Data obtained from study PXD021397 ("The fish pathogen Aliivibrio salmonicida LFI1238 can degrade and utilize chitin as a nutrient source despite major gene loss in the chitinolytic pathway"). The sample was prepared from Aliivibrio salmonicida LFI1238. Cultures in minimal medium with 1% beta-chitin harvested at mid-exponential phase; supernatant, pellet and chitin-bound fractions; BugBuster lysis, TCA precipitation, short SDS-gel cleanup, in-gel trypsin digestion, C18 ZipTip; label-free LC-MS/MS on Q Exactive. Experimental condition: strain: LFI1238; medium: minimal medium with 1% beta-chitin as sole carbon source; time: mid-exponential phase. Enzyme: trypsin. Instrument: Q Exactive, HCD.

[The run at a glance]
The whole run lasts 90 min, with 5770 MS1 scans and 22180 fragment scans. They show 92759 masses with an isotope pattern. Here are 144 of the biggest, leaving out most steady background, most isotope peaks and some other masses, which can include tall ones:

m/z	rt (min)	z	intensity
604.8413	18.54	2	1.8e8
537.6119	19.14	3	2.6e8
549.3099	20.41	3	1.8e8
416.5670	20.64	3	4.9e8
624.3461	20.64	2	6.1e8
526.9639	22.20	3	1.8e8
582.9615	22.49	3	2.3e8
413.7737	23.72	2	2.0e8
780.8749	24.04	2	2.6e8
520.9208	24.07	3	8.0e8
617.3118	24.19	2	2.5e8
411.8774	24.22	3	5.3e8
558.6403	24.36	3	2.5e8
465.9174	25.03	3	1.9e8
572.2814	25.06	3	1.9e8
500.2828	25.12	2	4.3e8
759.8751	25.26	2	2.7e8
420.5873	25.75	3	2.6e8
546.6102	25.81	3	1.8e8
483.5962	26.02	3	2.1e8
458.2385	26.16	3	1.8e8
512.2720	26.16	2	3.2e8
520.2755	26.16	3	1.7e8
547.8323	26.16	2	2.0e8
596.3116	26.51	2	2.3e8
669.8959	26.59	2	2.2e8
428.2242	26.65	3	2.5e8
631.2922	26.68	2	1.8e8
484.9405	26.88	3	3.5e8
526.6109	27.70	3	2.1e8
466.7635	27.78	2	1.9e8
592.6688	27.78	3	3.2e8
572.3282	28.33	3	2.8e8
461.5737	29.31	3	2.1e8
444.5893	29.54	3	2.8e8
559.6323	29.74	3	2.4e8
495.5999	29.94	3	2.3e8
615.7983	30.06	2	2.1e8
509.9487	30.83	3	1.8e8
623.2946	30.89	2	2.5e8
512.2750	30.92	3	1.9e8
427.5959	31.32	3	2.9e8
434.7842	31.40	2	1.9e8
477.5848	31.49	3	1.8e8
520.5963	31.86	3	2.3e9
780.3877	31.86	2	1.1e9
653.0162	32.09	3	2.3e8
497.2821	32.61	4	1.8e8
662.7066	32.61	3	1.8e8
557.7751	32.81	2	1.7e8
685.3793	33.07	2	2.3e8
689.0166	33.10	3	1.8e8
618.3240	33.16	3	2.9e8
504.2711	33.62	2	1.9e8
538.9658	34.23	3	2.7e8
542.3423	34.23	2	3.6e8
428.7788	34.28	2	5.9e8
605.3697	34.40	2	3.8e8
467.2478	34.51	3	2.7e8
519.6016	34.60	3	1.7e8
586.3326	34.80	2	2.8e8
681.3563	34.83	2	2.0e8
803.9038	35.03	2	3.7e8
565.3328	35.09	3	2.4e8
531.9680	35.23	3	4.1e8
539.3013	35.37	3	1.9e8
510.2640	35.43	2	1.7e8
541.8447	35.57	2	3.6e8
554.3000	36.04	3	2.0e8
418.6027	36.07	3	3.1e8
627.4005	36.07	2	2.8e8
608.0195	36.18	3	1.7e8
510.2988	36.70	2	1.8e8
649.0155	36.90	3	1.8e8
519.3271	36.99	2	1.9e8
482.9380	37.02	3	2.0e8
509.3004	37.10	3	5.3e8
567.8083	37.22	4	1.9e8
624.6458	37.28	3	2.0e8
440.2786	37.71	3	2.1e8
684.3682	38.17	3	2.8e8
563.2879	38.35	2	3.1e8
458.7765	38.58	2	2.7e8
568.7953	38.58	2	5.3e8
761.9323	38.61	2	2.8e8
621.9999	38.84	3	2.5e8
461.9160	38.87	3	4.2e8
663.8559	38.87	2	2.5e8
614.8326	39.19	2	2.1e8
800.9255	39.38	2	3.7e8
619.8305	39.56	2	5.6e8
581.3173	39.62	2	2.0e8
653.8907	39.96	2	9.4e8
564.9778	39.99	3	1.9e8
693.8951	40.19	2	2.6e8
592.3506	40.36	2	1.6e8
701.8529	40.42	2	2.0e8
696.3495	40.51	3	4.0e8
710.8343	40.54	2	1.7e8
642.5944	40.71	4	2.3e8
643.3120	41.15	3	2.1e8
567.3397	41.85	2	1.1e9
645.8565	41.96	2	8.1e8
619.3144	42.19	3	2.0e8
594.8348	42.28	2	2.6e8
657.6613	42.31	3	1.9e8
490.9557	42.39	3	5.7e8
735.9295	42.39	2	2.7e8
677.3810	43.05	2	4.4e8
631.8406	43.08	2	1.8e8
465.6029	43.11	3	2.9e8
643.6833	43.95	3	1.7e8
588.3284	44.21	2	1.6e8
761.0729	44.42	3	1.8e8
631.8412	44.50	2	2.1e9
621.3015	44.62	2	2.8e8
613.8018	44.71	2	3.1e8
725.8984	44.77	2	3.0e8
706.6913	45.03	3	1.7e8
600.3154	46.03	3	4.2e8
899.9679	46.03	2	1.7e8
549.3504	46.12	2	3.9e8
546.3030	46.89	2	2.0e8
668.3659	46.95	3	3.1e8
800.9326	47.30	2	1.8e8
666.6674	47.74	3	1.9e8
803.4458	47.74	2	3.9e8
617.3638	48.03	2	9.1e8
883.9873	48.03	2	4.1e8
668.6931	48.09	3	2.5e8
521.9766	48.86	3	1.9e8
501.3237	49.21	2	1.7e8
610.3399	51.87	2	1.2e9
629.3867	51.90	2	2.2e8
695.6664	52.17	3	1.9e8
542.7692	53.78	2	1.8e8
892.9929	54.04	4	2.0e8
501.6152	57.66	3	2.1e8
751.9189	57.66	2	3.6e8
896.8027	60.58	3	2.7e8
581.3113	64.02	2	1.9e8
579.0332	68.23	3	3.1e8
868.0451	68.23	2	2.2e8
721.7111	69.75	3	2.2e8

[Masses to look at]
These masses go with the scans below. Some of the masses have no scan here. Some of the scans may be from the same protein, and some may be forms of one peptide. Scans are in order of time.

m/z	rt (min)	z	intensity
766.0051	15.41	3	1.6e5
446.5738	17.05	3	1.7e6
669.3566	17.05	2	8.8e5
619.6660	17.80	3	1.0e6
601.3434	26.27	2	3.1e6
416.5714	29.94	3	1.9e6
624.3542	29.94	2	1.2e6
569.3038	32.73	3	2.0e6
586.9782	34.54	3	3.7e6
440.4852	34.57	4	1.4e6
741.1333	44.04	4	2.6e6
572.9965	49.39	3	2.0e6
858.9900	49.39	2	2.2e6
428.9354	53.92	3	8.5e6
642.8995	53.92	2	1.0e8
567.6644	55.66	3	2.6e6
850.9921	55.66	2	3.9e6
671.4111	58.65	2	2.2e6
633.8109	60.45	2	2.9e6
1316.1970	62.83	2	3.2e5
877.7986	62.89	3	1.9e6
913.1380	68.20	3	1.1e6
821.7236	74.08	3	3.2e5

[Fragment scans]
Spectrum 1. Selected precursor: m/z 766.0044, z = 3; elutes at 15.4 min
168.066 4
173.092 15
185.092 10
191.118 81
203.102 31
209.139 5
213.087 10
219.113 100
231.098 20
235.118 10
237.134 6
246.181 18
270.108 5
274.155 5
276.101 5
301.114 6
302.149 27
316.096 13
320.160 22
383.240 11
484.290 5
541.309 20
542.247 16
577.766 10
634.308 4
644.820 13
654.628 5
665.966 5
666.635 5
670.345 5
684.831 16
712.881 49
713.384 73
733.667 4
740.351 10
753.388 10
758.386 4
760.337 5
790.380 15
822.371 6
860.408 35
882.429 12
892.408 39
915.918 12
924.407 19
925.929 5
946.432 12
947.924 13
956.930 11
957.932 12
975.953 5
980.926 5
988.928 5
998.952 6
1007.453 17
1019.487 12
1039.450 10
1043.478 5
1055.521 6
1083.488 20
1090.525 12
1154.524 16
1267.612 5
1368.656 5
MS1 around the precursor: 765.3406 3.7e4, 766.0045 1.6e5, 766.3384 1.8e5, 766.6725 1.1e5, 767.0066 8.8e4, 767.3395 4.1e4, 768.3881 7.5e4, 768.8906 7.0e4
Marked peaks:
- y_2, 246.18
- y_3, 383.24
- y_4, 484.29
- y_5, 541.31
- y_6, 670.35
- y_8, 946.43
- y_9, 1083.49
- y_9 2+, 542.25
- y_10, 1154.52
- y_10 2+, 577.77
- y_11, 1267.61
- y_11 2+, 634.31
- y_12, 1368.66
- y_12 2+, 684.83
- y_16 2+, 924.41
- y_17 2+, 988.93
- y_18 2+, 1039.45
- b_2, 219.11
- b_3, 320.16
- y_7-CH4SO, 753.39
- y_8-CH4SO, 882.43
- y_9-CH4SO, 1019.49
- y_10-CH4SO, 1090.53
- y_13-NH3 2+, 740.35
- y_16-CH4SO 2+, 892.41
- y_17-CH4SO 2+, 956.93
- y_18-CH4SO 2+, 1007.45
- b_3-H2O, 302.15
- a_2, 191.12
- precursor-NH3 3+, 760.34
- internal AT, 173.09
- internal TE-CO, 203.10
- internal HV-CO, 209.14
- internal TE-H2O, 213.09
- internal TE, 231.10
- internal HV, 237.13
Top hit: FATEGM(diox)MQTLAHEM(ox)EGTHVK - 50%; or FATEGMM(diox)QTLAHEM(ox)EGTHVK - 35%
Same sequence; the site is what is uncertain.

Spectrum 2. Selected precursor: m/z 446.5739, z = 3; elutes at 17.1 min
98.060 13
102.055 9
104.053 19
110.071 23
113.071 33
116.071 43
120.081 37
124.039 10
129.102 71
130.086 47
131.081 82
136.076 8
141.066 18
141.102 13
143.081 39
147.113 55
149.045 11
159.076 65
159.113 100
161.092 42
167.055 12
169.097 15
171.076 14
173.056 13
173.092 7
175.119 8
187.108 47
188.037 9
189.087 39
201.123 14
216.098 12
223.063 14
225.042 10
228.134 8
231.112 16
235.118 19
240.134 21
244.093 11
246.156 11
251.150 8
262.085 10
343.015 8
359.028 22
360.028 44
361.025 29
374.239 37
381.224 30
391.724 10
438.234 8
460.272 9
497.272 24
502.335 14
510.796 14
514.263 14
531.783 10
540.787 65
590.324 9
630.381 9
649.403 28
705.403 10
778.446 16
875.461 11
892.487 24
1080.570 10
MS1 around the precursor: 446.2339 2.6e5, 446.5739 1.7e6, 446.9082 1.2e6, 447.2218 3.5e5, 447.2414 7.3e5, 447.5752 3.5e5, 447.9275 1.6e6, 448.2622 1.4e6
Marked peaks:
- y_1, 147.11
- y_3 2+, 159.11
- y_4, 374.24
- y_5, 502.34
- y_6, 649.40
- y_7, 778.45
- y_8, 892.49
- y_9 2+, 497.27
- y_10, 1080.57
- y_10 2+, 540.79
- y_11 2+, 590.32
- b_2, 159.08
- y_1-H2O, 129.10
- y_1-NH3, 130.09
- y_8-NH3, 875.46
- y_8-NH3 2+, 438.23
- y_10-H2O 2+, 531.78
- b_2-H2O, 141.07
- b_3-H2O, 240.13
- a_2, 131.08
- internal ST-CO, 161.09
- internal SV-H2O, 169.10
- internal ST-H2O, 171.08
- internal SV, 187.11
- internal ST, 189.09
- internal TN, 216.10
- internal GGL, 228.13
- internal NE, 244.09
- immonium E, 102.06
- immonium F, 120.08
Top hit: ASVSTNEFKGGLK - 99%

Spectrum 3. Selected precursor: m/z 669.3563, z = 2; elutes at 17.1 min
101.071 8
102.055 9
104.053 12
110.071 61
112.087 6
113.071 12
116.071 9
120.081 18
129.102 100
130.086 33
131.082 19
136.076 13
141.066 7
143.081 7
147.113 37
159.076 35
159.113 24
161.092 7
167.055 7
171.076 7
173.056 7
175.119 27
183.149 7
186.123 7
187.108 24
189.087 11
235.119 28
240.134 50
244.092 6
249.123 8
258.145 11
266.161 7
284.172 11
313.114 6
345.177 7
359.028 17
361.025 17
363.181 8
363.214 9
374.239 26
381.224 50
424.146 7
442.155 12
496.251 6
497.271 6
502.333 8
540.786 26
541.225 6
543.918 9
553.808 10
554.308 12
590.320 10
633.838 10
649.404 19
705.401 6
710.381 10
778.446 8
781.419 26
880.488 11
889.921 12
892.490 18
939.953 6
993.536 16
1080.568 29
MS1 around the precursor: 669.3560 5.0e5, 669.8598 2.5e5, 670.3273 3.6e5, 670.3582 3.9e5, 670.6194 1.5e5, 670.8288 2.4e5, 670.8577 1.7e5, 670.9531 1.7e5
Same neutral mass as scan 2, in a different charge state and at about the same time. The peaks in common include that scan's y_5, y_6, y_7, y_8, y_9 2+, y_10, y_10 2+ and y_11 2+.
Marked peaks:
- y_1, 147.11
- y_4, 374.24
- y_5, 502.33
- y_6, 649.40
- y_7, 778.45
- y_8, 892.49
- y_9, 993.54
- y_9 2+, 497.27
- y_10, 1080.57
- y_10 2+, 540.79
- y_11 2+, 590.32
- y_12 2+, 633.84
- b_2, 159.08
- b_3, 258.15
- b_4, 345.18
- y_1-H2O, 129.10
- y_1-NH3, 130.09
- b_2-H2O, 141.07
- b_3-H2O, 240.13
- a_2, 131.08
- immonium E, 102.06
- immonium F, 120.08
Top hit: ASVSTNEFKGGLK - 99%

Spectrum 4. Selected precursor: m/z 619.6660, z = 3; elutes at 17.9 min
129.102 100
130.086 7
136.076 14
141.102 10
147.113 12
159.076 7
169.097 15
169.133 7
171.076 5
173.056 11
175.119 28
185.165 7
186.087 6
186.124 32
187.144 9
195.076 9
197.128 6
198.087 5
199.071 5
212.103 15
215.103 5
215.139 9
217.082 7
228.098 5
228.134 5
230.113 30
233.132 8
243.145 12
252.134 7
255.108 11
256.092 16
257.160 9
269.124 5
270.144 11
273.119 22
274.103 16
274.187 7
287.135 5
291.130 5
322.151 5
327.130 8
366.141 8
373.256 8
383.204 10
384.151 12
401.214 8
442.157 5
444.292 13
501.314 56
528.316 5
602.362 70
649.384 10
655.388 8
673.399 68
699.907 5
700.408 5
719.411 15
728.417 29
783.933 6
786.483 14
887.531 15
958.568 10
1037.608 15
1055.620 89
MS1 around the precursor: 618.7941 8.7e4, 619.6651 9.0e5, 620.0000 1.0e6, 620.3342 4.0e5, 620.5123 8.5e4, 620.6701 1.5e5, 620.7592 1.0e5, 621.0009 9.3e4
Marked peaks:
- y_1, 175.12
- y_2, 274.19
- y_3, 373.26
- y_4, 444.29
- y_5, 501.31
- y_6, 602.36
- y_7, 673.40
- y_8, 786.48
- y_9, 887.53
- y_10, 958.57
- y_11, 1055.62
- y_11 2+, 528.32
- y_14 2+, 649.38
- y_15 2+, 699.91
- y_16 2+, 728.42
- b_2, 173.06
- b_3, 274.10
- y_2-NH3, 257.16
- y_7-H2O, 655.39
- y_11-H2O, 1037.61
- y_16-H2O 2+, 719.41
- y_17-NH3 2+, 783.93
- b_3-H2O, 256.09
- b_4-H2O, 384.15
- b_5-NH3, 442.16
- internal PA-CO, 141.10
- internal GT, 159.08
- internal PA, 169.10
- internal QG, 186.09
- internal GK, 186.12
- internal TL-CO, 187.14
- internal TL-H2O, 197.13
- internal DT-H2O, 199.07
- internal TQ-H2O, 212.10
- internal TL, 215.14
- internal DT, 217.08
- internal GAV, 228.13
- internal TQ, 230.11
- internal GGK, 243.15
- internal PAT-H2O, 252.13
- internal TQG-H2O, 269.12
- internal PAT, 270.14
- internal GTGG, 273.12
- internal TQG, 287.14
- y_15 2+ isotope, 700.41
Top hit: GDTQGTGGKPATLATGAVVR - 99%

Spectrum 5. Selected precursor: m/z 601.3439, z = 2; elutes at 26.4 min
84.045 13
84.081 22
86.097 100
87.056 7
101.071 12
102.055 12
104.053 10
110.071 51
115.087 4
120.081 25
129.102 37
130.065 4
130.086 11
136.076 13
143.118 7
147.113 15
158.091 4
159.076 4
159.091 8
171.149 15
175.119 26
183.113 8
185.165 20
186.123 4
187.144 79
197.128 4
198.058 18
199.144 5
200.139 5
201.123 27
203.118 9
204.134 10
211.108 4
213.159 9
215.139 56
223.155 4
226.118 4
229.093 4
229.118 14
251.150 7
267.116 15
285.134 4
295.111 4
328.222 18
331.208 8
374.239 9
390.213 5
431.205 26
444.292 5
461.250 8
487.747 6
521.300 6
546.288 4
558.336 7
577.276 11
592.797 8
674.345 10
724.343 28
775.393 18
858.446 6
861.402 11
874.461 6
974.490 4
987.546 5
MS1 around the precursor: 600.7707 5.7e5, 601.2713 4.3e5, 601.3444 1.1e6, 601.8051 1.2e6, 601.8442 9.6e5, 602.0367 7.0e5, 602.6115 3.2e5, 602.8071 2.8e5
Marked peaks:
- y_1, 147.11
- y_2, 204.13
- y_4, 374.24
- y_6, 546.29
- y_8, 674.35
- y_9, 775.39
- y_10, 874.46
- y_11, 987.55
- b_2, 215.14
- b_3, 328.22
- y_1-H2O, 129.10
- y_1-NH3, 130.09
- y_2-H2O, 186.12
- b_2-H2O, 197.13
- a_2, 187.14
- immonium K-NH3, 84.08
- immonium L/I, 86.10
Top hit: TILVTGAGDGIGK - 99%
Another precursor seems to contribute: EVLHFC(cam)IER/2 at m/z 601.80, with y_1 175.12, b_2 229.12, y_4 577.28, y_5 724.34, y_6 861.40, y_7 974.49

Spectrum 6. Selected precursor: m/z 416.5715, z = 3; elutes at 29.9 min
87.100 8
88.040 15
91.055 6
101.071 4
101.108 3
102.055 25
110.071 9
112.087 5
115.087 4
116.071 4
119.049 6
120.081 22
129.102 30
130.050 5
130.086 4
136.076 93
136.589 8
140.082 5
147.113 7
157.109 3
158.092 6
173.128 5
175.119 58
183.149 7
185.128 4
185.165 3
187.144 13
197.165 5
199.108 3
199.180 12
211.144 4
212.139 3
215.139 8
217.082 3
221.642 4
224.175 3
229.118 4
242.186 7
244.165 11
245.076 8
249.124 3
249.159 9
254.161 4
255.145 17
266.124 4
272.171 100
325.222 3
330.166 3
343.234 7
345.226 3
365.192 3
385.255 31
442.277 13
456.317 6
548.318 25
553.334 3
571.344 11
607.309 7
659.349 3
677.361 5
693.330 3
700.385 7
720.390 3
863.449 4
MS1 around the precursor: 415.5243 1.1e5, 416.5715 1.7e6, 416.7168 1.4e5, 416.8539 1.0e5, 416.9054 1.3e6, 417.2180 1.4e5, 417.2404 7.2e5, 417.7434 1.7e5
Marked peaks:
- y_1, 175.12
- y_2, 272.17
- y_2 2+, 136.59
- y_3, 385.26
- y_4, 548.32
- y_5, 677.36
- b_2, 242.19
- b_3, 343.23
- b_4, 456.32
- b_5, 571.34
- b_6, 700.39
- b_7, 863.45
- y_1-H2O, 157.11
- y_1-NH3, 158.09
- y_2-H2O, 254.16
- y_2-NH3, 255.15
- y_5-H2O, 659.35
- b_2-H2O, 224.18
- b_3-H2O, 325.22
- b_5-H2O, 553.33
- a_1, 101.11
- internal IP-CO, 183.15
- internal LT-CO, 187.14
- internal IP, 211.14
- internal LT, 215.14
- internal DE-CO, 217.08
- internal LD, 229.12
- internal DE, 245.08
- internal TLD, 330.17
- immonium D, 88.04
- immonium E, 102.06
- immonium R-NH3, 112.09
- immonium Y, 136.08
Top hit: KLTLDEYIPR - 99%

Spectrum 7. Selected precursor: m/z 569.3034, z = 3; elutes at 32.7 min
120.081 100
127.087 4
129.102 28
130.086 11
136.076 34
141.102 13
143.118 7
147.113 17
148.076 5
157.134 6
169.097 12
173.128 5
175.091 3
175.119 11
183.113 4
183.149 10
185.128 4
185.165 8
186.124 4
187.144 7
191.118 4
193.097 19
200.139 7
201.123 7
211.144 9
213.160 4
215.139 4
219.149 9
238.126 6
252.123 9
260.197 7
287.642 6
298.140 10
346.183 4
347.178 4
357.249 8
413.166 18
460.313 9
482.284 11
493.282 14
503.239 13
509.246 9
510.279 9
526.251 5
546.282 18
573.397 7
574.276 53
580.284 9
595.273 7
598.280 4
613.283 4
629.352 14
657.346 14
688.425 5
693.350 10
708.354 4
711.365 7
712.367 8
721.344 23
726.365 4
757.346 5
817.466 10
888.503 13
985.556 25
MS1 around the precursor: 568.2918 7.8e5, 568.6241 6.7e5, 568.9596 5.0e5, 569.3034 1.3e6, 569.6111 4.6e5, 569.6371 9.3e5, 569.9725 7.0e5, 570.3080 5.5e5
Marked peaks:
- y_1, 147.11
- y_2, 260.20
- y_3 2+, 187.14
- y_4, 460.31
- y_5, 573.40
- y_6, 688.43
- y_7, 817.47
- y_8, 888.50
- y_9, 985.56
- y_9 2+, 493.28
- b_4, 503.24
- b_4 2+, 252.12
- b_5, 574.28
- b_5 2+, 287.64
- b_6, 721.34
- y_1-H2O, 129.10
- y_1-NH3, 130.09
- b_5-CH4SO, 510.28
- b_6-CH4SO, 657.35
- a_5, 546.28
- a_6, 693.35
- internal PA-CO, 141.10
- internal PA, 169.10
- internal IS-CO, 173.13
- internal IS-H2O, 183.11
- internal IS, 201.12
- internal PAE, 298.14
- internal PAED, 413.17
- internal PAEDI, 526.25
- internal PAEDIS, 613.28
- immonium F, 120.08
Top hit: M(ox)RAQAFPAEDISLLK - 99%

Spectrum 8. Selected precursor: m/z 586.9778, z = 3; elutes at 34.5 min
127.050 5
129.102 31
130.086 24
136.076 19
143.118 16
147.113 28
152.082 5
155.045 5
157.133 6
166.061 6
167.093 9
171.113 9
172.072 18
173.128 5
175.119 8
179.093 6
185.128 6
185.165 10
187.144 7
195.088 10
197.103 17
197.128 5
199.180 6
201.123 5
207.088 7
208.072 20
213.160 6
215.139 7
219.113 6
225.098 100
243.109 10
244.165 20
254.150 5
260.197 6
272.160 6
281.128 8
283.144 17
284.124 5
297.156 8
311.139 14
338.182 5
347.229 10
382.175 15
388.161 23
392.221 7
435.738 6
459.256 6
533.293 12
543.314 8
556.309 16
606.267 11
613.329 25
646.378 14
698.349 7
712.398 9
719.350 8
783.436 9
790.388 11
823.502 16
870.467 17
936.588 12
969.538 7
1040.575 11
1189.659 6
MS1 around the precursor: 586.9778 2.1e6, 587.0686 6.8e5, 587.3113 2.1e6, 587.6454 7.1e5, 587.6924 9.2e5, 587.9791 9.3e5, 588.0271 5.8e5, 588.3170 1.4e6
Marked peaks:
- y_1, 147.11
- y_2, 260.20
- y_3, 347.23
- y_5, 533.29
- y_6, 646.38
- y_7, 783.44
- y_7 2+, 392.22
- y_8, 870.47
- y_8 2+, 435.74
- y_9, 969.54
- y_10, 1040.58
- b_2, 225.10
- b_3, 388.16
- b_5, 606.27
- b_6, 719.35
- b_7, 790.39
- y_1-H2O, 129.10
- y_1-NH3, 130.09
- b_2-H2O, 207.09
- a_2, 197.10
- internal AL-CO, 157.13
- internal SI-CO, 173.13
- internal AL, 185.13
- internal SI, 201.12
- internal FA, 219.11
- internal YF-CO, 283.14
- internal YF, 311.14
- internal SHL, 338.18
- internal YFA, 382.18
- immonium Y, 136.08
Top hit: SHYFALAVSHLADSIK - 99%
Another precursor seems to contribute: LGGKIPTGVLLVGPPGTGK/3 at m/z 587.69, with b_2 171.11, y_5 459.26, y_6 556.31, y_7 613.33, y_8 712.40, b_9 823.50, b_10 936.59

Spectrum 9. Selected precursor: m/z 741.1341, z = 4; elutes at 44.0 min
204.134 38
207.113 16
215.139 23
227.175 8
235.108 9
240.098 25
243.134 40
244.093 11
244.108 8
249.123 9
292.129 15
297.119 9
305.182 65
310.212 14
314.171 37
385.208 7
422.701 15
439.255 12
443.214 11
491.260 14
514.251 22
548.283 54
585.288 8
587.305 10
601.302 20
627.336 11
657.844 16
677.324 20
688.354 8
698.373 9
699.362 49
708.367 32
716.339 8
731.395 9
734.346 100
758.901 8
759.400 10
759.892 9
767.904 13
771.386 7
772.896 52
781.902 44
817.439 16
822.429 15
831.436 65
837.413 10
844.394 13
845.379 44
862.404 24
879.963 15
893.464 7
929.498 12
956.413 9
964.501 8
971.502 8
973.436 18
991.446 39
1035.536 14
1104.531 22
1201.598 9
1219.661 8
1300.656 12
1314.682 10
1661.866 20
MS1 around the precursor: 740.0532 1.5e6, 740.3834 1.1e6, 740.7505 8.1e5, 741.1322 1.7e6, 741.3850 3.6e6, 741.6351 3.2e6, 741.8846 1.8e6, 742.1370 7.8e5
Marked peaks:
- y_2, 204.13
- y_3, 305.18
- y_4, 491.26
- y_5, 548.28
- y_6, 677.32
- y_7, 734.35
- y_8, 862.40
- y_9, 991.45
- y_10, 1104.53
- y_12, 1300.66
- b_3, 314.17
- b_4, 443.21
- b_5, 514.25
- b_6, 627.34
- b_7, 698.37
- b_12, 1201.60
- b_12 2+, 601.30
- b_13, 1314.68
- b_13 2+, 657.84
- b_14 2+, 708.37
- b_15 2+, 781.90
- b_16, 1661.87
- b_16 2+, 831.44
- b_17 2+, 879.96
- b_18 2+, 929.50
- y_7-H2O, 716.34
- y_8-H2O, 844.39
- y_8-NH3, 845.38
- y_8-H2O 2+, 422.70
- y_9-H2O, 973.44
- b_9-H2O, 822.43
- b_14-H2O 2+, 699.36
- b_15-H2O 2+, 772.90
- internal IT, 215.14
- internal EL, 243.13
- internal GEG, 244.09
- internal GW, 244.11
- internal TF, 249.12
- internal PVI, 310.21
- internal EAIA, 385.21
- internal PVIE, 439.26
Top hit: AELEAIAAAHSHITFVPVIEQGEGWTGK - 99%

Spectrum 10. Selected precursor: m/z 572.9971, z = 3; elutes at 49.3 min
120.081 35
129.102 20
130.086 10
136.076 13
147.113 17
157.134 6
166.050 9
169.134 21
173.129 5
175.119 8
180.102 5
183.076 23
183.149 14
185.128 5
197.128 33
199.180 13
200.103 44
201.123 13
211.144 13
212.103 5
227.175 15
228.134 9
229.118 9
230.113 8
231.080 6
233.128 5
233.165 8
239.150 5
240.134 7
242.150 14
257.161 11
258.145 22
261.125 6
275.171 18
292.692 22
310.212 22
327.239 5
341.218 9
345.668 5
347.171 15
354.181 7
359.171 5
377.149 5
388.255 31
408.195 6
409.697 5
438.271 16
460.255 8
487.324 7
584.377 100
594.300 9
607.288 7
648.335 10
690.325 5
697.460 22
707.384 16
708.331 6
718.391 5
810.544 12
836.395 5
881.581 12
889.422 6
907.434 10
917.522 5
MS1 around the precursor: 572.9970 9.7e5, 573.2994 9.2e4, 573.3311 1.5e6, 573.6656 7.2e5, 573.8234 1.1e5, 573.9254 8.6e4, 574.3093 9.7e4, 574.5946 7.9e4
Marked peaks:
- y_1, 147.11
- y_2, 275.17
- y_3, 388.26
- y_4, 487.32
- y_5, 584.38
- y_5 2+, 292.69
- y_6, 697.46
- y_7, 810.54
- y_8, 881.58
- b_2, 200.10
- b_3, 347.17
- b_4, 460.26
- b_5, 607.29
- b_6, 708.33
- b_7, 836.40
- b_8, 907.43
- y_1-H2O, 129.10
- y_1-NH3, 130.09
- y_2-H2O, 257.16
- y_2-NH3, 258.15
- b_2-NH3, 183.08
- b_6-H2O, 690.33
- b_8-H2O, 889.42
- internal AL-CO, 157.13
- internal PV-CO, 169.13
- internal LP-CO, 183.15
- internal AL, 185.13
- internal PV, 197.13
- internal LL-CO, 199.18
- internal LP, 211.14
- internal TQ-H2O, 212.10
- internal LL, 227.18
- internal TQ, 230.11
- internal LQ, 242.15
- internal LM(ox), 261.13
- internal LPV, 310.21
- internal VLQ, 341.22
- internal M(ox)TQ, 377.15
- internal FLM(ox), 408.20
- internal PVLQ, 438.27
- immonium F, 120.08
Top hit: AQFLM(ox)TQALLPVLQK - 99%

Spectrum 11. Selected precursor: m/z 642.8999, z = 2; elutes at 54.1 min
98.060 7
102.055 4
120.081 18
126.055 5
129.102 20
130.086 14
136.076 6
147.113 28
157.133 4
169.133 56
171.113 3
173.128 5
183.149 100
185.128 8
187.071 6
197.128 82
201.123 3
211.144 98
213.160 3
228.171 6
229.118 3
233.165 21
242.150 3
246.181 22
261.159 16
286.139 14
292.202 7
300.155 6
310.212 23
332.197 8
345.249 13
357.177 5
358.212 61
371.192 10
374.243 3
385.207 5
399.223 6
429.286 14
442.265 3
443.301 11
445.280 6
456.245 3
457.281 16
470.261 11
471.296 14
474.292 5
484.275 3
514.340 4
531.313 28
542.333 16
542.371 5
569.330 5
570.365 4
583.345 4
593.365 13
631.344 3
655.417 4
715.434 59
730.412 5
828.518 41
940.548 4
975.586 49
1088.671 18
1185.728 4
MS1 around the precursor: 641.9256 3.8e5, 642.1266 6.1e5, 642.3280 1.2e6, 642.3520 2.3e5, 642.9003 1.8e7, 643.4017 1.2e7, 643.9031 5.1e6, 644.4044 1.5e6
Marked peaks:
- y_1, 147.11
- y_2, 246.18
- y_3, 345.25
- y_4, 474.29
- y_5, 531.31
- y_7, 715.43
- y_8, 828.52
- y_9, 975.59
- y_10, 1088.67
- y_11, 1185.73
- y_11 2+, 593.37
- b_2, 197.13
- b_3, 310.21
- b_4, 457.28
- b_5, 570.37
- b_9, 940.55
- y_1-H2O, 129.10
- y_1-NH3, 130.09
- y_2-H2O, 228.17
- b_3-H2O, 292.20
- a_2, 169.13
- a_4, 429.29
- a_5, 542.37
- internal IA-CO, 157.13
- internal IG, 171.11
- internal PL-CO, 183.15
- internal IA, 185.13
- internal GE, 187.07
- internal EV-CO, 201.12
- internal PL, 211.14
- internal EV, 229.12
- internal LF-CO, 233.17
- internal AIG, 242.15
- internal LF, 261.16
- internal GEV, 286.14
- internal IGE, 300.16
- internal FIA, 332.20
- internal PLF, 358.21
- internal AIGE, 371.19
- internal LFI, 374.24
- internal GEVV, 385.21
- internal IGEV, 399.22
- internal LFIA, 445.28
- internal PLFI, 471.30
- internal PLFIA, 542.33
- internal PLFIAI, 655.42
- immonium E, 102.06
- immonium F, 120.08
Top hit: VPLFIAIGEVVK - 99%

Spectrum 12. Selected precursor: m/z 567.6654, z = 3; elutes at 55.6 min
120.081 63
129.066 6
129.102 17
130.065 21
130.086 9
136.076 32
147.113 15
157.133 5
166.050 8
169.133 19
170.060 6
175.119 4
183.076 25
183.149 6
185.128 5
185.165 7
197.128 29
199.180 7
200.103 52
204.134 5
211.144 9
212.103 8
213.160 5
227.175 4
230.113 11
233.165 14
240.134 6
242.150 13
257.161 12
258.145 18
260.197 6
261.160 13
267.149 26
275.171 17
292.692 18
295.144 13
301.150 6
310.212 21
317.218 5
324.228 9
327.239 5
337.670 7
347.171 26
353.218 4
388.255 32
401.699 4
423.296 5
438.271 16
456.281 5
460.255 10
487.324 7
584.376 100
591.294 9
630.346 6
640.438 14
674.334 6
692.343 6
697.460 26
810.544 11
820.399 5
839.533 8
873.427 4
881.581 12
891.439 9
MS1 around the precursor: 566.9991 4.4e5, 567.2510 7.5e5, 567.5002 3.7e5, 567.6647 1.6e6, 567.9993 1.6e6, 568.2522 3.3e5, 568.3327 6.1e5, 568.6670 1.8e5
Relative to scan 10, the neutral mass is about 16.00 Da lighter. Shared peaks include scan 10's y_2, y_3, y_4, y_5, y_5 2+, y_6, y_7 and y_8. Moved by the same mass: scan 10's b_5 to 591.29, b_6 to 692.34, b_7 to 820.40, b_8 to 891.44.
Marked peaks:
- y_1, 147.11
- y_2, 275.17
- y_3, 388.26
- y_4, 487.32
- y_5, 584.38
- y_5 2+, 292.69
- y_6, 697.46
- y_7, 810.54
- y_8, 881.58
- b_2, 200.10
- b_3, 347.17
- b_4, 460.26
- b_5, 591.29
- b_6, 692.34
- b_7, 820.40
- b_8, 891.44
- y_1-H2O, 129.10
- y_1-NH3, 130.09
- y_2-H2O, 257.16
- y_2-NH3, 258.15
- b_2-NH3, 183.08
- b_6-H2O, 674.33
- b_8-H2O, 873.43
- internal AL-CO, 157.13
- internal PV-CO, 169.13
- internal LP-CO, 183.15
- internal AL, 185.13
- internal VL-CO, 185.17
- internal PV, 197.13
- internal LL-CO, 199.18
- internal LP, 211.14
- internal TQ-H2O, 212.10
- internal VL, 213.16
- internal LL, 227.18
- internal TQ, 230.11
- internal FL-CO, 233.17
- internal LQ, 242.15
- internal FL, 261.16
- internal TQA, 301.15
- internal LPV, 310.21
- internal LLP, 324.23
- internal LLPV, 423.30
- internal PVLQ, 438.27
- immonium F, 120.08
Top hit: AQFLMTQALLPVLQK - 99%

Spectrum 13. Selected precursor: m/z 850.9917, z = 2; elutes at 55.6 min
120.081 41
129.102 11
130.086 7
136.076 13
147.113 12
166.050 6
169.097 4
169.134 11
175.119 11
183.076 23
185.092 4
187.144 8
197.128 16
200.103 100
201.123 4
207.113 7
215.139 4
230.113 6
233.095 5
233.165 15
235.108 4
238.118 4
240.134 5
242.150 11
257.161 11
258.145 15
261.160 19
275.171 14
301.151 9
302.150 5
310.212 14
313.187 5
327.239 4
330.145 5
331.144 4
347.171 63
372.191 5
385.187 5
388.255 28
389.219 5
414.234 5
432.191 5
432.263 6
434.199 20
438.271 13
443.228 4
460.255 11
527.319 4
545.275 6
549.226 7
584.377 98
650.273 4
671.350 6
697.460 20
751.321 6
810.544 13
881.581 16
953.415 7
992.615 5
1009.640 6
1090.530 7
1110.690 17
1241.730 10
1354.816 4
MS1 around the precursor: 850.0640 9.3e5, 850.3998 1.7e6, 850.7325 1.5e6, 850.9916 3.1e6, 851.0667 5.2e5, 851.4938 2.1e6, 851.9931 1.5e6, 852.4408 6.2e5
Same neutral mass as scan 12, at another charge and at about the same time. Shared peaks include that scan's b_4, y_1, y_2, y_3, y_5, y_6, y_7 and y_8.
Marked peaks:
- y_1, 147.11
- y_2, 275.17
- y_3, 388.26
- y_5, 584.38
- y_6, 697.46
- y_7, 810.54
- y_8, 881.58
- y_9, 1009.64
- y_10, 1110.69
- y_11, 1241.73
- y_12, 1354.82
- b_2, 200.10
- b_3, 347.17
- b_4, 460.26
- y_1-H2O, 129.10
- y_1-NH3, 130.09
- y_2-H2O, 257.16
- y_2-NH3, 258.15
- y_9-NH3, 992.62
- b_2-NH3, 183.08
- b_3-NH3, 330.15
- b_4-NH3, 443.23
- a_4, 432.26
- internal PV-CO, 169.13
- internal PV, 197.13
- internal TQ, 230.11
- internal MT, 233.10
- internal FL-CO, 233.17
- internal LQ, 242.15
- internal FL, 261.16
- internal TQA, 301.15
- internal LPV, 310.21
- internal QAL, 313.19
- internal QFL, 389.22
- internal TQAL, 414.23
- internal MTQA, 432.19
- internal PVLQ, 438.27
- immonium F, 120.08
Top hit: AQFLMTQALLPVLQK - 99%

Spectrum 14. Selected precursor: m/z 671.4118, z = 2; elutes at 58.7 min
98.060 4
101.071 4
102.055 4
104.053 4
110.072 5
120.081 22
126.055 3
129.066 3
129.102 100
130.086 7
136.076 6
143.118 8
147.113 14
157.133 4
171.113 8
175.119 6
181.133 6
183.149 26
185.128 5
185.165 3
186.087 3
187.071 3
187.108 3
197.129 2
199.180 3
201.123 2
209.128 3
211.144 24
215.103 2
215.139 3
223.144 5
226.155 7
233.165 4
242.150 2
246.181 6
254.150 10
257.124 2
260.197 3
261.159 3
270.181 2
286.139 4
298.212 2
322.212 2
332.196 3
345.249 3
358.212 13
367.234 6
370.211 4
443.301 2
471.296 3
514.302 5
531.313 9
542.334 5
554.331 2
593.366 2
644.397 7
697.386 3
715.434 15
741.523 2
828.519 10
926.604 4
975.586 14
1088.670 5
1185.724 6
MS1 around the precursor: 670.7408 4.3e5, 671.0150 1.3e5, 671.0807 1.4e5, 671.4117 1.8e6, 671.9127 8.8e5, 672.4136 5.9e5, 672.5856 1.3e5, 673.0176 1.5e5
Against scan 11, the neutral mass is about 57.02 Da heavier. Recurring here: that scan's y_3, y_5, y_7, y_8, y_9, y_10, y_11 and y_11 2+. Shifted by that mass: that scan's b_2 to 254.15, b_3 to 367.23, b_4 to 514.30.
Marked peaks:
- y_1, 147.11
- y_2, 246.18
- y_3, 345.25
- y_5, 531.31
- y_6, 644.40
- y_7, 715.43
- y_8, 828.52
- y_9, 975.59
- y_10, 1088.67
- y_11, 1185.72
- y_11 2+, 593.37
- b_2, 254.15
- b_3, 367.23
- b_4, 514.30
- y_1-NH3, 130.09
- a_1, 129.10
- a_2, 226.16
- internal IG-CO, 143.12
- internal IA-CO, 157.13
- internal IG, 171.11
- internal PL-CO, 183.15
- internal IA, 185.13
- internal GE, 187.07
- internal PL, 211.14
- internal LF-CO, 233.17
- internal AIG, 242.15
- internal LF, 261.16
- internal GEV, 286.14
- internal IAI, 298.21
- internal FIA, 332.20
- internal PLF, 358.21
- internal PLFI, 471.30
- internal PLFIA, 542.33
- immonium E, 102.06
- immonium F, 120.08
Top hit: (cam)-VPLFIAIGEVVK - 90%

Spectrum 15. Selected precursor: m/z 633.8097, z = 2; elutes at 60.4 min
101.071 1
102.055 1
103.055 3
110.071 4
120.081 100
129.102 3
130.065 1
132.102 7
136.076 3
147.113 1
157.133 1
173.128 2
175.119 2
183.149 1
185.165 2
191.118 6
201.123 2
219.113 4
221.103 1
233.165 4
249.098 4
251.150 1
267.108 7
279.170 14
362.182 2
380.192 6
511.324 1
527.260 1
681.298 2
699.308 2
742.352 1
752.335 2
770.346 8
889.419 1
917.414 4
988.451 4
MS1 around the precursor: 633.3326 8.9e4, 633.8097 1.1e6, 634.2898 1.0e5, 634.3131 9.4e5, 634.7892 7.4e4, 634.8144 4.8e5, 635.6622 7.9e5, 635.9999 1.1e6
Marked peaks:
- y_1, 132.10
- y_2, 279.17
- b_2, 267.11
- b_3, 380.19
- b_4, 527.26
- b_6, 699.31
- b_7, 770.35
- b_8, 917.41
- b_9, 988.45
- b_2-H2O, 249.10
- b_3-H2O, 362.18
- b_6-H2O, 681.30
- b_7-H2O, 752.34
- a_1, 102.06
- a_7, 742.35
- a_8, 889.42
- internal AF-CO, 191.12
- internal AF, 219.11
- internal HL, 251.15
- immonium H, 110.07
- immonium F, 120.08
Top hit: EHLFGDAFAFI - 99%

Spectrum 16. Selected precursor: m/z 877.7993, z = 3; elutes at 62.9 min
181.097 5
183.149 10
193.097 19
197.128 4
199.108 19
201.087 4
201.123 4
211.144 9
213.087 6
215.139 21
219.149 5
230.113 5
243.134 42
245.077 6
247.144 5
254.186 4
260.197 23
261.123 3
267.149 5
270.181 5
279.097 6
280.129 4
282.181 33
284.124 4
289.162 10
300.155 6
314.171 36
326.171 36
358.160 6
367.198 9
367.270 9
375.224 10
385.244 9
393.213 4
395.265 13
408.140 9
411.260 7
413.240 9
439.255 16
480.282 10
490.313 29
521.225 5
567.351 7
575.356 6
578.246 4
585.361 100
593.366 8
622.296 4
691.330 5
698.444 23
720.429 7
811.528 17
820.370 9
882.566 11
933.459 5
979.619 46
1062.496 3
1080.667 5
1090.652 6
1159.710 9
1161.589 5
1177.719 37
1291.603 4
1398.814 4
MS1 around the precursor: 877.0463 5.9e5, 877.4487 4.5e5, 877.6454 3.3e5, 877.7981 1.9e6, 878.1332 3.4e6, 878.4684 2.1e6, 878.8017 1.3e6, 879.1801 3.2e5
Marked peaks:
- y_2, 260.20
- y_3, 375.22
- y_5, 585.36
- y_6, 698.44
- y_7, 811.53
- y_8, 882.57
- y_9, 979.62
- y_9 2+, 490.31
- y_10, 1080.67
- y_11, 1177.72
- b_2, 243.13
- b_3, 314.17
- b_4, 413.24
- b_6, 691.33
- b_7, 820.37
- b_8, 933.46
- b_9, 1062.50
- b_12, 1291.60
- y_5-H2O, 567.35
- y_11-H2O, 1159.71
- a_2, 215.14
- a_4, 385.24
- internal PT-H2O, 181.10
- internal IP-CO, 183.15
- internal PT, 199.11
- internal EA, 201.09
- internal IP, 211.14
- internal TAG, 230.11
- internal DE, 245.08
- internal YP, 261.12
- internal YD, 279.10
- internal PAI, 282.18
- internal EAV, 300.16
- internal PLD, 326.17
- internal DEI, 358.16
- internal PTPA, 367.20
- internal PAII, 395.27
- internal YDE, 408.14
- internal IPLD, 439.26
- internal PTPAI, 480.28
- internal YDEI, 521.23
- internal PTPAII, 593.37
Top hit: LEAVYDEIETAGYPTPAIIPLDLK - 99%

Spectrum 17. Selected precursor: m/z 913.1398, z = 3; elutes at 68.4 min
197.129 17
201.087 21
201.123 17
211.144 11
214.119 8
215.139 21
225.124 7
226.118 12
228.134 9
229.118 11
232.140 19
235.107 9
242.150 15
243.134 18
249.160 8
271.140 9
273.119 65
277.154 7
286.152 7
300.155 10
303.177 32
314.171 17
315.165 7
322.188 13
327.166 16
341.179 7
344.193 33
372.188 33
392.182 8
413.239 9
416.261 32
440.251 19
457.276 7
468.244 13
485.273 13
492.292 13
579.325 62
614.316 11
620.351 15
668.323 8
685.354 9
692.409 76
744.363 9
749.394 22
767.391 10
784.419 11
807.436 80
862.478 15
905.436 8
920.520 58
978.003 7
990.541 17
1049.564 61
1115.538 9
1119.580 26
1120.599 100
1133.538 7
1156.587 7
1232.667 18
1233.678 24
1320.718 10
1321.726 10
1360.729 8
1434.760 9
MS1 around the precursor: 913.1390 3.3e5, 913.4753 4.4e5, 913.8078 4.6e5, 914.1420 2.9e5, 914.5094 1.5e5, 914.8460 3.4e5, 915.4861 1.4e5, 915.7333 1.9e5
Marked peaks:
- y_2, 232.14
- y_3, 303.18
- y_4, 416.26
- y_5, 579.33
- y_6, 692.41
- y_7, 807.44
- y_8, 920.52
- y_9, 1049.56
- y_10, 1120.60
- y_11, 1233.68
- y_12, 1320.72
- y_13, 1434.76
- b_3, 273.12
- b_4, 372.19
- b_5, 485.27
- b_6, 614.32
- b_7, 685.35
- b_8, 784.42
- b_11, 1156.59
- y_3-NH3, 286.15
- b_5-NH3, 468.24
- b_7-NH3, 668.32
- b_8-NH3, 767.39
- a_4, 344.19
- a_5, 457.28
- internal EA, 201.09
- internal SL, 201.12
- internal NV, 214.12
- internal LE-CO, 215.14
- internal LE-H2O, 225.12
- internal LD, 229.12
- internal IAG, 242.15
- internal LE, 243.13
- internal IY-CO, 249.16
- internal GNV, 271.14
- internal IY, 277.15
- internal EAV, 300.16
- internal LEA, 314.17
- internal NSL, 315.17
- internal DIY, 392.18
- internal VLEA, 413.24
- y_12 isotope, 1321.73
Top hit: TGNVLEAVKEDFNSLAELDIYIAGR - 99%

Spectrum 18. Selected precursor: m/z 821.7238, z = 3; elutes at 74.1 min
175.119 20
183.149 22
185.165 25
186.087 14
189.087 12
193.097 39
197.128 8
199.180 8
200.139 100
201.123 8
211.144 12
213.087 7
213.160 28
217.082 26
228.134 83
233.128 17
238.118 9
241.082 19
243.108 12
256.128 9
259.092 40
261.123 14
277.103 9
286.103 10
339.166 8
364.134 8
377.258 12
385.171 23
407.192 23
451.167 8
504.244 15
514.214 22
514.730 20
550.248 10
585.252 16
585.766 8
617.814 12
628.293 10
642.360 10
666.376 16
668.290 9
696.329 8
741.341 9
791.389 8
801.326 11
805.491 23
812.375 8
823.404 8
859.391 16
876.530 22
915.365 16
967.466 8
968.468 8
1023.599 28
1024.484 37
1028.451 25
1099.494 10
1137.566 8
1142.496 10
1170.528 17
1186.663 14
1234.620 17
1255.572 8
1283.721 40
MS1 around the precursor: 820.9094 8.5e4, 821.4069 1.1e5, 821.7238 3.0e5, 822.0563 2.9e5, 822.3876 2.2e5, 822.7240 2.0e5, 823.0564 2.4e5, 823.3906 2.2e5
Marked peaks:
- b_11, 1234.62
- b_3-H2O, 339.17
- a_2, 201.12
Top hit: LDQALMQLASYYEQEM(ox)ETRK - 25%; or LDQALM(ox)QLASYYEQEMETRK - 10%; or anything else - 65%
Same sequence; the site is what is uncertain.
Another precursor seems to contribute: VLFPYFAGFSLLLR/2 at m/z 821.97, with y_1 175.12, b_2 213.16, y_7 805.49, y_8 876.53, y_9 1023.60, y_10 1186.66, y_11 1283.72

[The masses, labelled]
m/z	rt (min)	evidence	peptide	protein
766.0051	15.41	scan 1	FATEGM(diox)MQTLAHEM(ox)EGTHVK (site uncertain)	NAD-or NADP-dependent oxidoreductase (B6EJI2)
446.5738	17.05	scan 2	ASVSTNEFKGGLK	efp
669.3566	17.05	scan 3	ASVSTNEFKGGLK	efp
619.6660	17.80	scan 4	GDTQGTGGKPATLATGAVVR	efp
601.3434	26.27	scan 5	TILVTGAGDGIGK	NAD-or NADP-dependent oxidoreductase (B6EJI2)
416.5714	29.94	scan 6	KLTLDEYIPR	Exported protein (B6EIW0)
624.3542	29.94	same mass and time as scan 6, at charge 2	KLTLDEYIPR	Exported protein (B6EIW0)
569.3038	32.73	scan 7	M(ox)RAQAFPAEDISLLK	NAD-or NADP-dependent oxidoreductase (B6EJI2)
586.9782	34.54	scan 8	SHYFALAVSHLADSIK	Exported protein (B6EIW0)
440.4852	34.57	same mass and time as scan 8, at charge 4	SHYFALAVSHLADSIK	Exported protein (B6EIW0)
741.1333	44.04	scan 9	AELEAIAAAHSHITFVPVIEQGEGWTGK	fre
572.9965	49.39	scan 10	AQFLM(ox)TQALLPVLQK	NAD-or NADP-dependent oxidoreductase (B6EJI2)
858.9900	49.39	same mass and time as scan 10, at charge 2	AQFLM(ox)TQALLPVLQK	NAD-or NADP-dependent oxidoreductase (B6EJI2)
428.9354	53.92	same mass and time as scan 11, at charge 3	VPLFIAIGEVVK	efp
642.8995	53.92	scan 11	VPLFIAIGEVVK	efp
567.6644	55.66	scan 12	AQFLMTQALLPVLQK	NAD-or NADP-dependent oxidoreductase (B6EJI2)
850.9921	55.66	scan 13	AQFLMTQALLPVLQK	NAD-or NADP-dependent oxidoreductase (B6EJI2)
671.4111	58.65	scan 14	(cam)-VPLFIAIGEVVK	efp
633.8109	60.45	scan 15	EHLFGDAFAFI	fre
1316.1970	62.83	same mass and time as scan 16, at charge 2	LEAVYDEIETAGYPTPAIIPLDLK	NAD-or NADP-dependent oxidoreductase (B6EJI2)
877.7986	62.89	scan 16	LEAVYDEIETAGYPTPAIIPLDLK	NAD-or NADP-dependent oxidoreductase (B6EJI2)
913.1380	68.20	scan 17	TGNVLEAVKEDFNSLAELDIYIAGR	fre
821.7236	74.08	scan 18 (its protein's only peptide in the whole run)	LDQALMQLASYYEQEM(ox)ETRK (only a guess)	mshG, if the peptide is right (rests on one peptide)

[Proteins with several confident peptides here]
- Scans 1, 5, 7, 10, 12, 13 and 16: 5 peptides of NAD-or NADP-dependent oxidoreductase (VSAL_I1160, B6EJI2). These scans cover residues 14-26, 49-72, 127-141, 170-189 and 202-216 of its 246 residues.
- Scans 2, 3, 4, 11 and 14: 3 peptides of Elongation factor P (efp, B6EMS2). These scans cover residues 2-14 and 144-175 of its 188 residues.
- Scans 6 and 8: 2 peptides of Exported protein (VSAL_I1069, B6EIW0). These scans cover residues 72-81 and 309-324 of its 324 residues.
- Scans 9, 15 and 17: 3 peptides of NAD(P)H-flavin reductase (fre, B6EPB0). These scans cover residues 154-206 and 226-236 of its 236 residues.